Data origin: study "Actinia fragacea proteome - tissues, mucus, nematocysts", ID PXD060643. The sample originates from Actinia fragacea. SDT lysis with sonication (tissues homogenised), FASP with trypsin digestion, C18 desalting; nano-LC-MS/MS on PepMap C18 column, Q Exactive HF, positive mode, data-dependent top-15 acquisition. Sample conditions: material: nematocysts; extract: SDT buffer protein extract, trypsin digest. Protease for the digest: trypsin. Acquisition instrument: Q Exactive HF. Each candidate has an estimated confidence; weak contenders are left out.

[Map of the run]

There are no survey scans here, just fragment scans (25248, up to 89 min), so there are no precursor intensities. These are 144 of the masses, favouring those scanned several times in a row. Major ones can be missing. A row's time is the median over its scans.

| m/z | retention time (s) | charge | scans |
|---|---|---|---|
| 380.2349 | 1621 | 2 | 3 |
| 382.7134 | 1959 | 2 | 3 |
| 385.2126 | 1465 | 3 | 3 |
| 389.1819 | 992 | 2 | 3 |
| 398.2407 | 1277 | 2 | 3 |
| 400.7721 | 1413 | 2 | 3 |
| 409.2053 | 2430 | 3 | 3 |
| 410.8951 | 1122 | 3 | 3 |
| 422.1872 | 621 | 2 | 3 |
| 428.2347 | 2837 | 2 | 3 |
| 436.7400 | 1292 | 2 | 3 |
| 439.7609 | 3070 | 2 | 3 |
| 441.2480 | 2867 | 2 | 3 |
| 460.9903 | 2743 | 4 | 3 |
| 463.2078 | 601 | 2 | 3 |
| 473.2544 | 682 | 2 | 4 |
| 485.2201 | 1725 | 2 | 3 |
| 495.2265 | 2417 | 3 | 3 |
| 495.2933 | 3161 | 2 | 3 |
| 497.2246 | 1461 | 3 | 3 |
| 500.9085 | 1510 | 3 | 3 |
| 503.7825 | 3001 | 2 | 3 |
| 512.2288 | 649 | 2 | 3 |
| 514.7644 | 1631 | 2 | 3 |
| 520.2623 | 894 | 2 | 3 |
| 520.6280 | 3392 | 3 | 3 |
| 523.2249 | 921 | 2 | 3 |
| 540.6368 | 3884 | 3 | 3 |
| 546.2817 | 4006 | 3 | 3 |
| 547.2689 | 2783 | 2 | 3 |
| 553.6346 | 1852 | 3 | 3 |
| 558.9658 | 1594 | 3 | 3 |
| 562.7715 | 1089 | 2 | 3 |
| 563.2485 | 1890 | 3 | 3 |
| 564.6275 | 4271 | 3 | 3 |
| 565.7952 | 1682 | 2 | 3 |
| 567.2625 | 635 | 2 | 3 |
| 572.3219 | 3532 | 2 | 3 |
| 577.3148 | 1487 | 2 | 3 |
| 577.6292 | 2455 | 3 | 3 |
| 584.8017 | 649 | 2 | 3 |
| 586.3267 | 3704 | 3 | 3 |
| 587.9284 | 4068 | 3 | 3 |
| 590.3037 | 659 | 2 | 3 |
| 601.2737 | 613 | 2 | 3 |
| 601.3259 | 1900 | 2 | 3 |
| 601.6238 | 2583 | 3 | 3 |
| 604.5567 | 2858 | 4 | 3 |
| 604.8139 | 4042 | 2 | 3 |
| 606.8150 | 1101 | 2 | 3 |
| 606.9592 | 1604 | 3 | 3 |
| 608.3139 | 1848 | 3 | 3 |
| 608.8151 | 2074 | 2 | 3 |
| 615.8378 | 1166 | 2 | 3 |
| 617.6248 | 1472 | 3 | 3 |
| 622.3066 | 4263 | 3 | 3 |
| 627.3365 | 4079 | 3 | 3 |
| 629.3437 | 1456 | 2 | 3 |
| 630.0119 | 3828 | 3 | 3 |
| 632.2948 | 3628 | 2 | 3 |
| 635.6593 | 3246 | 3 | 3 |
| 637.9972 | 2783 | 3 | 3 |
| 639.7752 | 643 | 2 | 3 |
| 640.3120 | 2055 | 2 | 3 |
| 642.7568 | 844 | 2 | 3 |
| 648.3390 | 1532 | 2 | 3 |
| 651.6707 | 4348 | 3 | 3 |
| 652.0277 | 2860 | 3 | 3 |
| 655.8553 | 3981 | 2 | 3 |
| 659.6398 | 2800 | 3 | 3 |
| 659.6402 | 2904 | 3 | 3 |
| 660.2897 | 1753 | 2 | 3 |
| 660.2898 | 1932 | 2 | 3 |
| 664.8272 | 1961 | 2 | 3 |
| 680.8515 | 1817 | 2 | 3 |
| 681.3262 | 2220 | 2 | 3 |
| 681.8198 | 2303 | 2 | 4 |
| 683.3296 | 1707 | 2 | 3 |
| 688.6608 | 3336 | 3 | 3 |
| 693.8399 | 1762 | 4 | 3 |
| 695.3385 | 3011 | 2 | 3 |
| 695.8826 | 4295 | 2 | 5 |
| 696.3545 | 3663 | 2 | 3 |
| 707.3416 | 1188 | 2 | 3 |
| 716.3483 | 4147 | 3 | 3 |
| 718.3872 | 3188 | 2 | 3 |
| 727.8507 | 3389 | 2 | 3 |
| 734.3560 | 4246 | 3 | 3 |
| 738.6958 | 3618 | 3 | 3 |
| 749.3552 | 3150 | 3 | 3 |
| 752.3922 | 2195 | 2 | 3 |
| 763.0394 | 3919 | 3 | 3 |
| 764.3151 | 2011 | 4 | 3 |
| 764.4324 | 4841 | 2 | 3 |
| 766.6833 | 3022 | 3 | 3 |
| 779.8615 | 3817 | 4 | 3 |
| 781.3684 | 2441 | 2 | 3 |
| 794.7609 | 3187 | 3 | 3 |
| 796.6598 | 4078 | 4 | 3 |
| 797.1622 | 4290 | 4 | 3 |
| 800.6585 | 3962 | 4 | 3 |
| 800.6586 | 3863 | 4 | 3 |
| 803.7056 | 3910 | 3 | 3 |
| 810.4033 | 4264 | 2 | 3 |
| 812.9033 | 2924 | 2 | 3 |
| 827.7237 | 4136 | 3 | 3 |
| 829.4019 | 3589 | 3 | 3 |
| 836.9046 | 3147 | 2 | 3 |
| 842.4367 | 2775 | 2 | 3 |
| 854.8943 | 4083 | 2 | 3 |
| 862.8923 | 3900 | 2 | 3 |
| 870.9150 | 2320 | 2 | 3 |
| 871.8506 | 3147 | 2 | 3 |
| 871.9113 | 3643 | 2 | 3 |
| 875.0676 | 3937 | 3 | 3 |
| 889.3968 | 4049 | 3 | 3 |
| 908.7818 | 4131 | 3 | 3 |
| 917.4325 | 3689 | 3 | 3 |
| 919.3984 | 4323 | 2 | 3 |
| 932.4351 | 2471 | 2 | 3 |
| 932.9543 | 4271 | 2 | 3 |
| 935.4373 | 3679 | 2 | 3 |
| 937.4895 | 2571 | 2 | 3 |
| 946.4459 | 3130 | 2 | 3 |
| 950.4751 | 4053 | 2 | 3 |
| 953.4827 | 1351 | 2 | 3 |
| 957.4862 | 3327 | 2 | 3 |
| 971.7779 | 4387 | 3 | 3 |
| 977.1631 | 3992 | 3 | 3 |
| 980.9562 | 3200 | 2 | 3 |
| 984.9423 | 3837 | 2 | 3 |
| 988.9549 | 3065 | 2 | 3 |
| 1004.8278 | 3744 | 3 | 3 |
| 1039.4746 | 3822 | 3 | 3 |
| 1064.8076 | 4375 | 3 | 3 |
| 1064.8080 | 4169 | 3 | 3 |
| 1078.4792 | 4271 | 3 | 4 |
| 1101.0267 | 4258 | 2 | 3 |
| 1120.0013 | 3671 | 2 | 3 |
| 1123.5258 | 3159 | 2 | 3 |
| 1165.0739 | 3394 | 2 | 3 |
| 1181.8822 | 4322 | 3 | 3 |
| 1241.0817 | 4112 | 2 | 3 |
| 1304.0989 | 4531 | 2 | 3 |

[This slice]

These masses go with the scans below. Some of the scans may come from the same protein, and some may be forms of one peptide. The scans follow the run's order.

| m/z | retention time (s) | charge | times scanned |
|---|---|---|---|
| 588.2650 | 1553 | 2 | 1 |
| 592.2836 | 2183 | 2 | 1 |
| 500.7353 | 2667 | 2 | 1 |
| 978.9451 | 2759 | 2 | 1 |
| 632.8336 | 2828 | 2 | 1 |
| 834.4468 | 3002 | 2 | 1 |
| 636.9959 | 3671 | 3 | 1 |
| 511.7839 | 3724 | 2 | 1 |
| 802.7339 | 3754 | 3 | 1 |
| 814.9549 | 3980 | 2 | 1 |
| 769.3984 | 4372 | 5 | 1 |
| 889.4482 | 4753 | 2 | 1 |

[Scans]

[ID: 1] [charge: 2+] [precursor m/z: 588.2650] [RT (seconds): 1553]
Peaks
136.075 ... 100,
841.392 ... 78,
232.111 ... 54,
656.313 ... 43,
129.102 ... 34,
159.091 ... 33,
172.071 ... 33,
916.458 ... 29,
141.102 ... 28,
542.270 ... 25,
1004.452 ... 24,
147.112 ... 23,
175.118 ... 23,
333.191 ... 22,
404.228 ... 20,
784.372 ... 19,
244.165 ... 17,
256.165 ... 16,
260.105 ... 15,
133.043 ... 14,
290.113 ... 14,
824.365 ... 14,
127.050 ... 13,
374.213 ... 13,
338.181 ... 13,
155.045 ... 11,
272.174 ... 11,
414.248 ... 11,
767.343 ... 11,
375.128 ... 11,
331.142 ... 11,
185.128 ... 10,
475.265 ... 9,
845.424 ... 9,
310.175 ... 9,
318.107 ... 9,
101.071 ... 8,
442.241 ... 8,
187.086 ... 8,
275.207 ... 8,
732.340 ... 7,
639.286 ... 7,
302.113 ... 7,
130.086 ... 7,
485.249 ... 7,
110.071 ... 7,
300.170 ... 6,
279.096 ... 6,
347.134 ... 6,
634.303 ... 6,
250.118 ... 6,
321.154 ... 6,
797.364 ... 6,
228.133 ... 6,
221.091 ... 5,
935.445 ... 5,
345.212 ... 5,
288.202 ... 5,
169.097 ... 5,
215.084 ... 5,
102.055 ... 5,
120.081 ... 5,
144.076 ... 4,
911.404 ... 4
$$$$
Ranked matches:
1) GNYGQNGFYR	0.99
From: Aminopeptidase (LOC116295370, A0A6P8I2F1, Actinia tenebrosa)
Assignments:
- imm. Q, 101.071
- imm. F, 120.081
- imm. Y, 136.075
- a2, 144.076
- b2-NH3, 155.045
- b2, 172.071
- y1, 175.118
- internal-YG, 221.091
- b3-NH3, 318.107
- y2-NH3, 321.154
- y2, 338.181
- b4-NH3, 375.128
- y3, 485.249
- y4, 542.270
- y5-NH3, 639.286
- y5, 656.313
- y6-NH3, 767.343
- y6, 784.372
- y7-NH3, 824.365
- y7, 841.392
- y8, 1004.452

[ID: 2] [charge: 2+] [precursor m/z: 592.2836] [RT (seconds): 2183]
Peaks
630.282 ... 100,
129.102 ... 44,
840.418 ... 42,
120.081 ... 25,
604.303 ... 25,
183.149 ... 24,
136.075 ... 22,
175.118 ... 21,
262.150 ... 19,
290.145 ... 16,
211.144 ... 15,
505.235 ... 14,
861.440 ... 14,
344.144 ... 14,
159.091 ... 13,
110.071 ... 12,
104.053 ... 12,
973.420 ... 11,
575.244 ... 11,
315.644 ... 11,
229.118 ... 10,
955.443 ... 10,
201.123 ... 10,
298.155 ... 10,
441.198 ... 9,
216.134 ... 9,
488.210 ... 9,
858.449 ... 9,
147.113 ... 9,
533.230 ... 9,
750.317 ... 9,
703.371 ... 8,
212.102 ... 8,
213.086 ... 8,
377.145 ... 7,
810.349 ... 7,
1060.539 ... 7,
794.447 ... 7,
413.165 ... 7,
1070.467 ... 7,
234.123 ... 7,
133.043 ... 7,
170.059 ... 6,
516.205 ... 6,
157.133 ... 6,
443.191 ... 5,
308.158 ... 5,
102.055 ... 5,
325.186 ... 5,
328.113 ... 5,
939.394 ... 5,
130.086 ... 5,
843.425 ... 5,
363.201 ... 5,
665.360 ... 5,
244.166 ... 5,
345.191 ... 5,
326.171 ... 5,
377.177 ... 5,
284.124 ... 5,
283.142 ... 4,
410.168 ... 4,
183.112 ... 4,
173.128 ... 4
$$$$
Ranked matches:
1) IDDPLPGADDR	0.99
From: Heterogeneous nuclear ribonucleoprotein K-like (LOC116294627, A0A6P8HZM3, Actinia tenebrosa)
Assignments:
- y1, 175.118
- a2, 201.123
- b2, 229.118
- y2, 290.145
- y6^2, 315.644
- internal-DPL, 326.171
- internal-DDP, 328.113
- b3, 344.144
- b4, 441.198
- y5-NH3, 516.205
- y5, 533.230
- y6, 630.282
- y8, 840.418
- y9, 955.443
- y10, 1070.467
Further peaks fit a co-eluting peptide: WKPGEESVGTVVQDSR (3+), giving y2 262.150, y3 377.177, y4 505.235, y5 604.303, y6 703.371, y8 861.440

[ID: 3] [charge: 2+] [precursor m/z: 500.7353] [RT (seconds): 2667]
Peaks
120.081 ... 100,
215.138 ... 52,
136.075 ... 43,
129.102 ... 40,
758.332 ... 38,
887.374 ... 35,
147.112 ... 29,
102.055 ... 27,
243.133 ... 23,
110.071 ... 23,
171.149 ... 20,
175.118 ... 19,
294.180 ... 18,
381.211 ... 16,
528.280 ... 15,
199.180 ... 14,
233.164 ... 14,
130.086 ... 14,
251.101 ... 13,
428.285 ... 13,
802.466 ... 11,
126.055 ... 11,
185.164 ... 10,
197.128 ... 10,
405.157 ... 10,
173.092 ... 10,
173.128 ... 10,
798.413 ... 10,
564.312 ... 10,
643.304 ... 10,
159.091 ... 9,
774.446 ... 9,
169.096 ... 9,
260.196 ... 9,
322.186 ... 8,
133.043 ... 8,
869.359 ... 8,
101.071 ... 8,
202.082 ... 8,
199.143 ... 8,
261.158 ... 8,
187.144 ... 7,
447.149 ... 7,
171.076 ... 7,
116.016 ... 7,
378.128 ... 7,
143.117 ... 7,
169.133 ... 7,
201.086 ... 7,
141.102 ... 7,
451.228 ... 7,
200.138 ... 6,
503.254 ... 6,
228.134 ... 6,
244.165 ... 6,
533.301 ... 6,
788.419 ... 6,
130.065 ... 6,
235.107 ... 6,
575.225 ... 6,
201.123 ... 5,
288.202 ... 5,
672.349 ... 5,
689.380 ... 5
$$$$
Ranked matches:
1) IEDFDFSK	0.90
From: Methyl-CpG-binding domain protein 4-like (LOC116302537, A0A6P8IMA6, Actinia tenebrosa)
Assignments:
- imm. E, 102.055
- imm. F, 120.081
- y1-H2O, 129.102
- y1-NH3, 130.086
- y1, 147.112
- a2, 215.138
- b2, 243.133
- internal-DFD, 378.128
- y3, 381.211
- y5, 643.304
- y6, 758.332
- y7-H2O, 869.359
- y7, 887.374

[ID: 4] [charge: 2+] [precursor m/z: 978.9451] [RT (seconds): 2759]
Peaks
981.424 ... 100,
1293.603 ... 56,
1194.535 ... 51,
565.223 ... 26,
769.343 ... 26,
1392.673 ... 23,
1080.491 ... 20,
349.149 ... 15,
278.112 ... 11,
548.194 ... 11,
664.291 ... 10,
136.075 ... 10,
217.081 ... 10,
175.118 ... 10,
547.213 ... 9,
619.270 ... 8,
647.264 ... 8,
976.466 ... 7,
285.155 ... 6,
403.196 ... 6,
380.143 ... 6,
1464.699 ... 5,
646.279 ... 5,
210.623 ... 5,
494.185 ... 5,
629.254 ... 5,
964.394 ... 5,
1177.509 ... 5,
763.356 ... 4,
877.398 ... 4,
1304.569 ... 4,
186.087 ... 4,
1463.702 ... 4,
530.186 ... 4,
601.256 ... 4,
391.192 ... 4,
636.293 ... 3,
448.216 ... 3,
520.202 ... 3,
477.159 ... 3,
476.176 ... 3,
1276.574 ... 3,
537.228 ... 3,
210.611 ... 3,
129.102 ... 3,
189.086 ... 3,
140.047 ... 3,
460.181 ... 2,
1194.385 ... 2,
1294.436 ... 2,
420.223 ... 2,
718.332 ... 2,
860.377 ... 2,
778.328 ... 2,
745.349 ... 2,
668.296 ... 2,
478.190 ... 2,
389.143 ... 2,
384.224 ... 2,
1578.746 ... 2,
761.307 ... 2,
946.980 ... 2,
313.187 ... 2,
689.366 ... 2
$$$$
Ranked matches:
1) SEYNAVVNVPDTNYSER	0.90
From: Heterogeneous nuclear ribonucleoprotein K-like (LOC116294627, A0A6P8HZM3, Actinia tenebrosa)
Assignments:
- imm. Y, 136.075
- y1, 175.118
- internal-NA, 186.087
- a2, 189.086
- b2, 217.081
- internal-YN, 278.112
- internal-NAV, 285.155
- internal-VVN, 313.187
- internal-YNA, 349.149
- b3, 380.143
- internal-NAVV, 384.224
- y3, 391.192
- internal-YNAV, 448.216
- b4-H2O, 476.176
- b4-NH3, 477.159
- internal-EYNA, 478.190
- b4, 494.185
- y4-NH3, 537.228
- b5-H2O, 547.213
- b5-NH3, 548.194
- b5, 565.223
- a6, 636.293
- b6-H2O, 646.279
- b6-NH3, 647.264
- b6, 664.291
- y5, 668.296
- b7-H2O, 745.349
- b7, 763.356
- y6, 769.343
- b8-NH3, 860.377
- b8, 877.398
- y8-NH3, 964.394
- b9, 976.466
- y8, 981.424
- y9, 1080.491
- y10-NH3, 1177.509
- y10, 1194.535
- y11-NH3, 1276.574
- y11, 1293.603
- y12, 1392.673
- y13, 1463.702
- y13 iso1, 1464.699

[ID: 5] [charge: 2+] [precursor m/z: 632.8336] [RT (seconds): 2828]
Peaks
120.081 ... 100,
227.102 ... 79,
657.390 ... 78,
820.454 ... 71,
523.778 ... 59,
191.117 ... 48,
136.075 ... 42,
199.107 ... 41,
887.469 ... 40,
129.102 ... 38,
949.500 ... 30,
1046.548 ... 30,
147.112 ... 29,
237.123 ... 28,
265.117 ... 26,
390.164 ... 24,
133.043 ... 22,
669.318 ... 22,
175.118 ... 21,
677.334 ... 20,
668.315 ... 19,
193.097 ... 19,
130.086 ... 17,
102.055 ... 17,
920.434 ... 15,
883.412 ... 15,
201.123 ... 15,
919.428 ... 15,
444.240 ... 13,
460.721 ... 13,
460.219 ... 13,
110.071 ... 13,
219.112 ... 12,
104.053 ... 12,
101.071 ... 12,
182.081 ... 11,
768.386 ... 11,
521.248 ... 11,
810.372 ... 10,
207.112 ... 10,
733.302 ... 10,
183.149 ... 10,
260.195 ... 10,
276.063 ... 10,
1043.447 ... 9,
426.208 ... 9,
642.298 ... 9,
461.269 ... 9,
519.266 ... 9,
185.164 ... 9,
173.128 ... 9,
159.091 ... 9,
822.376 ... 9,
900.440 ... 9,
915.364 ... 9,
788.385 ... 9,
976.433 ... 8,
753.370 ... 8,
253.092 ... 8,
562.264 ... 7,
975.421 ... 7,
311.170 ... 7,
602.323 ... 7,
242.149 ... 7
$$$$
Ranked matches:
1) AFPEYPVNSIK	0.99
From: N(G),N(G)-dimethylarginine dimethylaminohydrolase 1-like (LOC116297031, A0A6P8I8P1, Actinia tenebrosa)
Assignments:
- imm. E, 102.055
- imm. F, 120.081
- y1-H2O, 129.102
- y1-NH3, 130.086
- imm. Y, 136.075
- y1, 147.112
- internal-SI-CO, 173.128
- a2, 191.117
- internal-PE-CO, 199.107
- internal-SI, 201.123
- b2, 219.112
- internal-PE, 227.102
- y2, 260.195
- internal-PVN, 311.170
- internal-PEY, 390.164
- y4-NH3, 444.240
- y4, 461.269
- y9^2, 523.778
- y6, 657.390
- y7, 820.454
- y8, 949.500
- y9, 1046.548

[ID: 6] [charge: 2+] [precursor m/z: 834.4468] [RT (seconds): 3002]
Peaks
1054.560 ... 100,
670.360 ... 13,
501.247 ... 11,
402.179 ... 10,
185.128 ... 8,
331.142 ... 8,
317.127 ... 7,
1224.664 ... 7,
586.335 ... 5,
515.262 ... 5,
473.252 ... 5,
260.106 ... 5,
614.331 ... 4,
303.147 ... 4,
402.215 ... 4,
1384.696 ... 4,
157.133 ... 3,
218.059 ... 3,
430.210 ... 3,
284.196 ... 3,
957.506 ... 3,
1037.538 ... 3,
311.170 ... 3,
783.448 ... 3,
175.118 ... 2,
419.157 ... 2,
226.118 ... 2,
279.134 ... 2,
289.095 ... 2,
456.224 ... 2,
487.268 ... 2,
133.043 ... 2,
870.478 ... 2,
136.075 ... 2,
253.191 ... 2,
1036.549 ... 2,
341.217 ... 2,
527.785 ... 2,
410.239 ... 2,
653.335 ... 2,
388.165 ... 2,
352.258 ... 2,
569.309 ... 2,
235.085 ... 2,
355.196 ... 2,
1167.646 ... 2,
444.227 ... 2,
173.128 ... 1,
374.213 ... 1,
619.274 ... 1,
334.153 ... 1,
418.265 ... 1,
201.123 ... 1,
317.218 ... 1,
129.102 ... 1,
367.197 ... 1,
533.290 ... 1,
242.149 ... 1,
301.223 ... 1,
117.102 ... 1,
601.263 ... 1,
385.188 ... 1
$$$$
Ranked matches:
1) AIVC[+57.0215]GIPSSLPAQAQR	0.99
From: N(G),N(G)-dimethylarginine dimethylaminohydrolase 1-like (LOC116297031, A0A6P8I8P1, Actinia tenebrosa)
Assignments:
- imm. C(cam), 133.043
- a2, 157.133
- internal-SL-CO, 173.128
- y1, 175.118
- b2, 185.128
- internal-SL, 201.123
- internal-C[+57.0215]G, 218.059
- internal-VC[+57.0215], 260.106
- b3, 284.196
- internal-VC[+57.0215]G, 317.127
- internal-C[+57.0215]GI, 331.142
- internal-GIPS, 355.196
- y3, 374.213
- internal-LPAQ, 410.239
- internal-IVC[+57.0215]G, 430.210
- b4, 444.227
- a5, 473.252
- b5, 501.247
- y10^2, 527.785
- a6, 586.335
- b6, 614.331
- y6-NH3, 653.335
- y6, 670.360
- y7, 783.448
- y8, 870.478
- y9, 957.506
- y10-H2O, 1036.549
- y10-NH3, 1037.538
- y10, 1054.560
- y11, 1167.646
- y12, 1224.664
- y13, 1384.696

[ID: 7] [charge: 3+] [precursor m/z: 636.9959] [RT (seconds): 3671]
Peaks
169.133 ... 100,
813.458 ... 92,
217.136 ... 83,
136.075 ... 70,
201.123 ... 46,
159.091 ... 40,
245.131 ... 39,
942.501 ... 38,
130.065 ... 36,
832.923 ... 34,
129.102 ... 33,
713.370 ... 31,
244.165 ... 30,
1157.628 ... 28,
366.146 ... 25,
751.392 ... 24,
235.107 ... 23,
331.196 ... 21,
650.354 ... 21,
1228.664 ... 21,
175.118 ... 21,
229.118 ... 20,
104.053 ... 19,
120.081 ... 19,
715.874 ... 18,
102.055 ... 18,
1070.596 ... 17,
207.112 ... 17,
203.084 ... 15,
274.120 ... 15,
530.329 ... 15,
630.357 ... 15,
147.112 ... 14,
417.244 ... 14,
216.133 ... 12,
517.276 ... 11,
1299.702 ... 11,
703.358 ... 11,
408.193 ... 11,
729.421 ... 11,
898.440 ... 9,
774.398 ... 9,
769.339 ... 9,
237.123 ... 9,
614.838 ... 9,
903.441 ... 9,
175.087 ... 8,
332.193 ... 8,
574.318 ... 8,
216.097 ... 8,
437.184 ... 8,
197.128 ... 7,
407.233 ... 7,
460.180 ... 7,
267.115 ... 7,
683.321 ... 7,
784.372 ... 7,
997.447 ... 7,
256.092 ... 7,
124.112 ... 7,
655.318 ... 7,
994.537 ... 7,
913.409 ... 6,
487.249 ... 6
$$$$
Ranked matches:
1) LMYAMAASKEPWILER	0.99
From: Aminopeptidase (LOC116295370, A0A6P8I2F1, Actinia tenebrosa)
Assignments:
- imm. E, 102.055
- imm. M, 104.053
- imm. Y, 136.075
- imm. W, 159.091
- y1, 175.118
- internal-AM, 203.084
- internal-YA-CO, 207.112
- internal-SK, 216.133
- a2, 217.136
- internal-YA, 235.107
- b2, 245.131
- internal-AMA, 274.120
- internal-MYA, 366.146
- y6^2, 407.233
- b3, 408.193
- y3, 417.244
- internal-YAMA, 437.184
- y4, 530.329
- y10^2, 614.838
- y11^2, 650.354
- y12^2, 715.874
- y13^2, 751.392
- y6, 813.458
- y14^2, 832.923
- y15^2, 898.440
- y7, 942.501
- y8, 1070.596
- y9, 1157.628
- y10, 1228.664
- y11, 1299.702

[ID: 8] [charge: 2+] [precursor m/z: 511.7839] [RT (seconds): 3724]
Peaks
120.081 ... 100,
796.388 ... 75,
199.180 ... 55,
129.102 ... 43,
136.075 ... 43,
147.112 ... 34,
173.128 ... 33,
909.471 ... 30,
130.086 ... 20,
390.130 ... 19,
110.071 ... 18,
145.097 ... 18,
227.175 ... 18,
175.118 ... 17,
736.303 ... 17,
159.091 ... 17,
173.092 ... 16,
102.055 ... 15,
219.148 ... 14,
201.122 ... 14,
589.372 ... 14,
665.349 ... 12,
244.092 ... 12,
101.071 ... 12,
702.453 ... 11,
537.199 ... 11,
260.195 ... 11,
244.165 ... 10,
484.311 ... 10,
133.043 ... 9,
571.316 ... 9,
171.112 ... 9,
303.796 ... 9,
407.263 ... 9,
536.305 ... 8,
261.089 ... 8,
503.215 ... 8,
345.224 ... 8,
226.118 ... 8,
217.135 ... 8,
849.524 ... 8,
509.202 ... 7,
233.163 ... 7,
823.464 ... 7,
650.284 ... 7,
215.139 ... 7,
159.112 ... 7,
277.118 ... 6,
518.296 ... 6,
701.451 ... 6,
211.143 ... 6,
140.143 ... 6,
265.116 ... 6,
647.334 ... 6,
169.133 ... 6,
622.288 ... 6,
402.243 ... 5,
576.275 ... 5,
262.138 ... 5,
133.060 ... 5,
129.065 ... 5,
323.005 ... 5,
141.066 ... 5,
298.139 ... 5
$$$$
Ranked matches:
1) ILMEEFLK	0.99
From: RUS1 family protein C16orf58 homolog (LOC116286673, A0A6P8H9F0, Actinia tenebrosa)
Assignments:
- imm. E, 102.055
- imm. F, 120.081
- y1-H2O, 129.102
- y1-NH3, 130.086
- y1, 147.112
- a2, 199.180
- b2, 227.175
- y2, 260.195
- internal-ME, 261.089
- internal-EF, 277.118
- internal-MEE, 390.130
- y3, 407.263
- internal-LMEE, 503.215
- y4-H2O, 518.296
- y4, 536.305
- internal-MEEF, 537.199
- y5-H2O, 647.334
- y5, 665.349
- y6, 796.388
- y7, 909.471

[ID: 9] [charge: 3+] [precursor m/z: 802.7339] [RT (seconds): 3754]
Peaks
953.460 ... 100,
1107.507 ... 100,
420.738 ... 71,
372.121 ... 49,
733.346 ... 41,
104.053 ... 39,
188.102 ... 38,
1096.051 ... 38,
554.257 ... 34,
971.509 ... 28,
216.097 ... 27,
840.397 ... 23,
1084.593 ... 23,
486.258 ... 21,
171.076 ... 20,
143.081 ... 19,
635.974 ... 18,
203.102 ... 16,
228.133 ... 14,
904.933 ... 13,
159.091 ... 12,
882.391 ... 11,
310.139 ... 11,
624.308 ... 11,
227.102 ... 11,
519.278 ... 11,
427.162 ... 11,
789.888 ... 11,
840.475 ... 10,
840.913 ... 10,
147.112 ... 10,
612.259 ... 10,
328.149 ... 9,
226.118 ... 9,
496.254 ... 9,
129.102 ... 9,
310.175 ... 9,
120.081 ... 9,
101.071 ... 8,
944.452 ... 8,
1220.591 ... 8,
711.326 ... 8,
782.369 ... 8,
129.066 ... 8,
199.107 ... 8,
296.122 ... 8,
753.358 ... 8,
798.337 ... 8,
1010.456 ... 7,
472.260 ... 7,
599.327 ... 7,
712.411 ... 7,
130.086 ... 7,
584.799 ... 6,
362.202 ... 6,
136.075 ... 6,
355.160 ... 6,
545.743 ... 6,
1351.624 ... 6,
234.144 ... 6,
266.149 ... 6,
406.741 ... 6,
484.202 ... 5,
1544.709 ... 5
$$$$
Ranked matches:
1) NTPPAPHVLQMLPQEEQWYK	0.99
From: NADH dehydrogenase [ubiquinone] 1 beta subcomplex subunit 9 (LOC116296596, A0A6P8HYX0, Actinia tenebrosa)
Assignments:
- imm. Q, 101.071
- imm. M, 104.053
- y1-H2O, 129.102
- y1-NH3, 130.086
- imm. Y, 136.075
- y1, 147.112
- imm. W, 159.091
- a2, 188.102
- b2, 216.097
- internal-PPA, 266.149
- b3-NH3, 296.122
- y2, 310.175
- internal-PQE, 355.160
- internal-VLQM, 472.260
- internal-PQEE, 484.202
- y3, 496.254
- b10-H2O^2, 519.278
- y8-NH3^2, 545.743
- y8^2, 554.257
- b11-H2O^2, 584.799
- internal-PPAPHV, 599.327
- internal-PQEEQ, 612.259
- y4, 624.308
- y5, 753.358
- internal-PQEEQW, 798.337
- y6, 882.391
- y7, 1010.456
- y18^2, 1096.051
- y8, 1107.507
- y9, 1220.591
- y10, 1351.624

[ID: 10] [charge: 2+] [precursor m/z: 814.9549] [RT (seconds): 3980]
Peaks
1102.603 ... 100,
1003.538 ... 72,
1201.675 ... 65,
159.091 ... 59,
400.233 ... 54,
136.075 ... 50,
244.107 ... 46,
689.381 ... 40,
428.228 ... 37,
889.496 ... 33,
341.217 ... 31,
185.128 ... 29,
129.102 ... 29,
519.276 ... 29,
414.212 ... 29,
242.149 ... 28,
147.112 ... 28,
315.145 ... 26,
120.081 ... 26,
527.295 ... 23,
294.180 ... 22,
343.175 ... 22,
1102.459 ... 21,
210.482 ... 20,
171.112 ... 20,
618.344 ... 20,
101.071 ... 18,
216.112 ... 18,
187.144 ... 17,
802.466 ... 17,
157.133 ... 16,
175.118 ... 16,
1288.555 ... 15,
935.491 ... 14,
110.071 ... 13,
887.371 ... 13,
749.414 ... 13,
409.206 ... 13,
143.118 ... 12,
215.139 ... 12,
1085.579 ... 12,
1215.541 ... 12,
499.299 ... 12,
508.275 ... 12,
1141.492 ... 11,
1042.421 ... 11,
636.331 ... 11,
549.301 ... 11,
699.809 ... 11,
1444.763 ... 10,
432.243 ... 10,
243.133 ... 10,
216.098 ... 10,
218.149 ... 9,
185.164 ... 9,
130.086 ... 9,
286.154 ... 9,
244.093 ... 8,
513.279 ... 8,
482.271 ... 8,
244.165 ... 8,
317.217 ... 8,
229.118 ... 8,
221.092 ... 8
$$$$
Ranked matches:
1) LAGWVVNSIAVSDVAK	0.99
From: Protein HTATIP2 (LOC116294706, A0A6P8HP99, Actinia tenebrosa)
Assignments:
- y1-H2O, 129.102
- y1-NH3, 130.086
- internal-AV-CO, 143.118
- y1, 147.112
- a2, 157.133
- imm. W, 159.091
- internal-AV, 171.112
- b2, 185.128
- internal-GW-CO, 216.112
- y2, 218.149
- b3, 242.149
- internal-GW, 244.107
- internal-WV, 286.154
- internal-AGW, 315.145
- y3, 317.217
- internal-GWV, 343.175
- a4, 400.233
- internal-AGWV, 414.212
- b4, 428.228
- y4, 432.243
- a5, 499.299
- y5, 519.276
- b5, 527.295
- y6, 618.344
- y7, 689.381
- y8, 802.466
- y9, 889.496
- y10, 1003.538
- y11-NH3, 1085.579
- y11, 1102.603
- y12, 1201.675
- y14, 1444.763

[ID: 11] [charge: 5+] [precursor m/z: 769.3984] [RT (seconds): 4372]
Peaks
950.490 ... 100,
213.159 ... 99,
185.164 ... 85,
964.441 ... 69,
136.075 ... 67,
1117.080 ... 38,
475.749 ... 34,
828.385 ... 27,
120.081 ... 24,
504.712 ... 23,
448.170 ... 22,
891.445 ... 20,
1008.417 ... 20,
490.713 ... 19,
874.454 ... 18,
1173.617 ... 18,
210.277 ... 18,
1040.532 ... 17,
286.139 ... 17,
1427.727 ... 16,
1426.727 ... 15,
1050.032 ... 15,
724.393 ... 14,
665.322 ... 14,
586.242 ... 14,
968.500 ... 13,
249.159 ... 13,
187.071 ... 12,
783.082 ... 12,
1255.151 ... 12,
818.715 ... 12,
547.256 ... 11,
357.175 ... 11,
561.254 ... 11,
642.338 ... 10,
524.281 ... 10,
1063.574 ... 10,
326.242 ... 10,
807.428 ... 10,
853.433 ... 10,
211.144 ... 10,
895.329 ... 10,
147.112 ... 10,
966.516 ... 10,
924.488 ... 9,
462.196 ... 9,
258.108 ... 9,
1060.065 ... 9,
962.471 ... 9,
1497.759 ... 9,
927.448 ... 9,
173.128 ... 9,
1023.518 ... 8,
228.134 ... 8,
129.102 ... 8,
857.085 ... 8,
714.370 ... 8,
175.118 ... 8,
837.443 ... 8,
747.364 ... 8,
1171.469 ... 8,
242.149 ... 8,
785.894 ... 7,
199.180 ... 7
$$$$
Ranked matches:
1) LVLPEDHAANC[+57.0215]LYLN[+0.9840]GTLVHLAPHEIPESISVYR selected as M+1	0.90
From: N(G),N(G)-dimethylarginine dimethylaminohydrolase 1-like (LOC116297031, A0A6P8I8P1, Actinia tenebrosa)
Assignments:
- imm. Y, 136.075
- y1, 175.118
- a2, 185.164
- internal-LP, 211.144
- b2, 213.159
- internal-LN[+0.9840]G, 286.139
- b3, 326.242
- y8^2, 475.749
- y4, 524.281
- y6, 724.393
- y7, 853.433
- y15^2, 874.454
- y8, 950.490
- y9, 1063.574
- y20^2, 1117.080
- y21^2, 1173.617
- y22^2, 1255.151
- y12, 1426.727
- y12 iso1, 1427.727
- y13, 1497.759

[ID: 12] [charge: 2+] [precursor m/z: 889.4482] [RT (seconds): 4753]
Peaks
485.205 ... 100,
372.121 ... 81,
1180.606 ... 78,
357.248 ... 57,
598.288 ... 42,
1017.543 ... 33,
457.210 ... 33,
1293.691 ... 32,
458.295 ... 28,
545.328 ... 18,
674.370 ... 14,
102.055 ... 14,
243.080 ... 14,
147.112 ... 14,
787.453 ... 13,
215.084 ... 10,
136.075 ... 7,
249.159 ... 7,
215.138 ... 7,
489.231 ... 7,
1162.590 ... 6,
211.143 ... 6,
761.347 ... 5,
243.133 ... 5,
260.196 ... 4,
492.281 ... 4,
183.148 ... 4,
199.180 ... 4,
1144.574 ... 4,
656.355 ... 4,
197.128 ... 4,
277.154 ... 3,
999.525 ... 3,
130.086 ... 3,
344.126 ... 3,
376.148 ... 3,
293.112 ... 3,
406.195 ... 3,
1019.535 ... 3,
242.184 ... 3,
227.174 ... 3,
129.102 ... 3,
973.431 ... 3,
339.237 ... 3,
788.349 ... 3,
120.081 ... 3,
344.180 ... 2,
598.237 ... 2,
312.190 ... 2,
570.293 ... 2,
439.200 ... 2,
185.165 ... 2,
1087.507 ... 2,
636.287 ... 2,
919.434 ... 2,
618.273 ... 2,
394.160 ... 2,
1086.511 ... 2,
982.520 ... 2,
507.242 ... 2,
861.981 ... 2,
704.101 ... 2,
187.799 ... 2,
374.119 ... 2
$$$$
Ranked matches:
1) C[+39.9949]VEIIYETLESTPLK	0.75
2) other	0.25
From: Heterogeneous nuclear ribonucleoprotein K-like (LOC116294627, A0A6P8HZM3, Actinia tenebrosa), if the peptide is right
Assignments:
- imm. E, 102.055
- y1-H2O, 129.102
- y1-NH3, 130.086
- imm. Y, 136.075
- y1, 147.112
- internal-PL-CO, 183.148
- internal-TL-H2O, 197.128
- internal-II-CO, 199.180
- internal-PL, 211.143
- a2, 215.084
- internal-TL, 215.138
- internal-II, 227.174
- y2-H2O, 242.184
- b2, 243.080
- internal-EI, 243.133
- internal-IY-CO, 249.159
- y2, 260.196
- internal-IY, 277.154
- internal-YE, 293.112
- internal-TPL, 312.190
- y3-H2O, 339.237
- a3, 344.126
- internal-ETL, 344.180
- y3, 357.248
- b3, 372.121
- internal-YET-H2O, 376.148
- internal-YET, 394.160
- internal-IYE, 406.195
- a4, 457.210
- y4, 458.295
- b4, 485.205
- internal-IYET, 507.242
- y5, 545.328
- a5, 570.293
- b5, 598.288
- y6-H2O, 656.355
- y6, 674.370
- b6, 761.347
- y7, 787.453
- b8-H2O, 973.431
- y9-H2O, 999.525
- y9, 1017.543
- b9-H2O, 1086.511
- b9-H2O iso1, 1087.507
- y10-H2O, 1162.590
- y10, 1180.606
- y11, 1293.691

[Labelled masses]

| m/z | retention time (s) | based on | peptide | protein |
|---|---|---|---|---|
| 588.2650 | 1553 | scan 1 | GNYGQNGFYR | Aminopeptidase (A0A6P8I2F1) |
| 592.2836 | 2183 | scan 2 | IDDPLPGADDR | Heterogeneous nuclear ribonucleoprotein K-like (A0A6P8HZM3) |
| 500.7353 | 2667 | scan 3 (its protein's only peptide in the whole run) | IEDFDFSK | Methyl-CpG-binding domain protein 4-like (A0A6P8IMA6) (rests on one peptide) |
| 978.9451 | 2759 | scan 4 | SEYNAVVNVPDTNYSER | Heterogeneous nuclear ribonucleoprotein K-like (A0A6P8HZM3) |
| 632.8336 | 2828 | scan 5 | AFPEYPVNSIK | N(G),N(G)-dimethylarginine dimethylaminohydrolase 1-like (A0A6P8I8P1) |
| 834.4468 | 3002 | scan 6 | AIVC[+57.0215]GIPSSLPAQAQR | N(G),N(G)-dimethylarginine dimethylaminohydrolase 1-like (A0A6P8I8P1) |
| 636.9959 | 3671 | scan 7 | LMYAMAASKEPWILER | Aminopeptidase (A0A6P8I2F1) |
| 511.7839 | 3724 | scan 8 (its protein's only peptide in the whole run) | ILMEEFLK | RUS1 family protein C16orf58 homolog (A0A6P8H9F0) (rests on one peptide) |
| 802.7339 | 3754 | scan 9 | NTPPAPHVLQMLPQEEQWYK | NADH dehydrogenase [ubiquinone] 1 beta subcomplex subunit 9 (A0A6P8HYX0) |
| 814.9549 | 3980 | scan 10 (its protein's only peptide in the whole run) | LAGWVVNSIAVSDVAK | Protein HTATIP2 (A0A6P8HP99) (rests on one peptide) |
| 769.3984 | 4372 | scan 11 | LVLPEDHAANC[+57.0215]LYLN[+0.9840]GTLVHLAPHEIPESISVYR selected as M+1 | N(G),N(G)-dimethylarginine dimethylaminohydrolase 1-like (A0A6P8I8P1) |
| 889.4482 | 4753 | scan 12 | C[+39.9949]VEIIYETLESTPLK (uncertain) | Heterogeneous nuclear ribonucleoprotein K-like (A0A6P8HZM3), if the peptide is right |

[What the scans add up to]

- Scans 1 and 7: 2 peptides of Aminopeptidase (LOC116295370, A0A6P8I2F1, Actinia tenebrosa). These scans cover residues 606-615 and 810-825 of its 912 residues.
- Scans 2 and 4: 2 peptides of Heterogeneous nuclear ribonucleoprotein K-like (LOC116294627, A0A6P8HZM3, Actinia tenebrosa). These scans cover residues 89-105 and 363-373 of its 403 residues. Scan 12 may belong here too.
- Scans 5, 6 and 11: 3 peptides of N(G),N(G)-dimethylarginine dimethylaminohydrolase 1-like (LOC116297031, A0A6P8I8P1, Actinia tenebrosa). These scans cover residues 10-25, 150-160 and 205-238 of its 267 residues.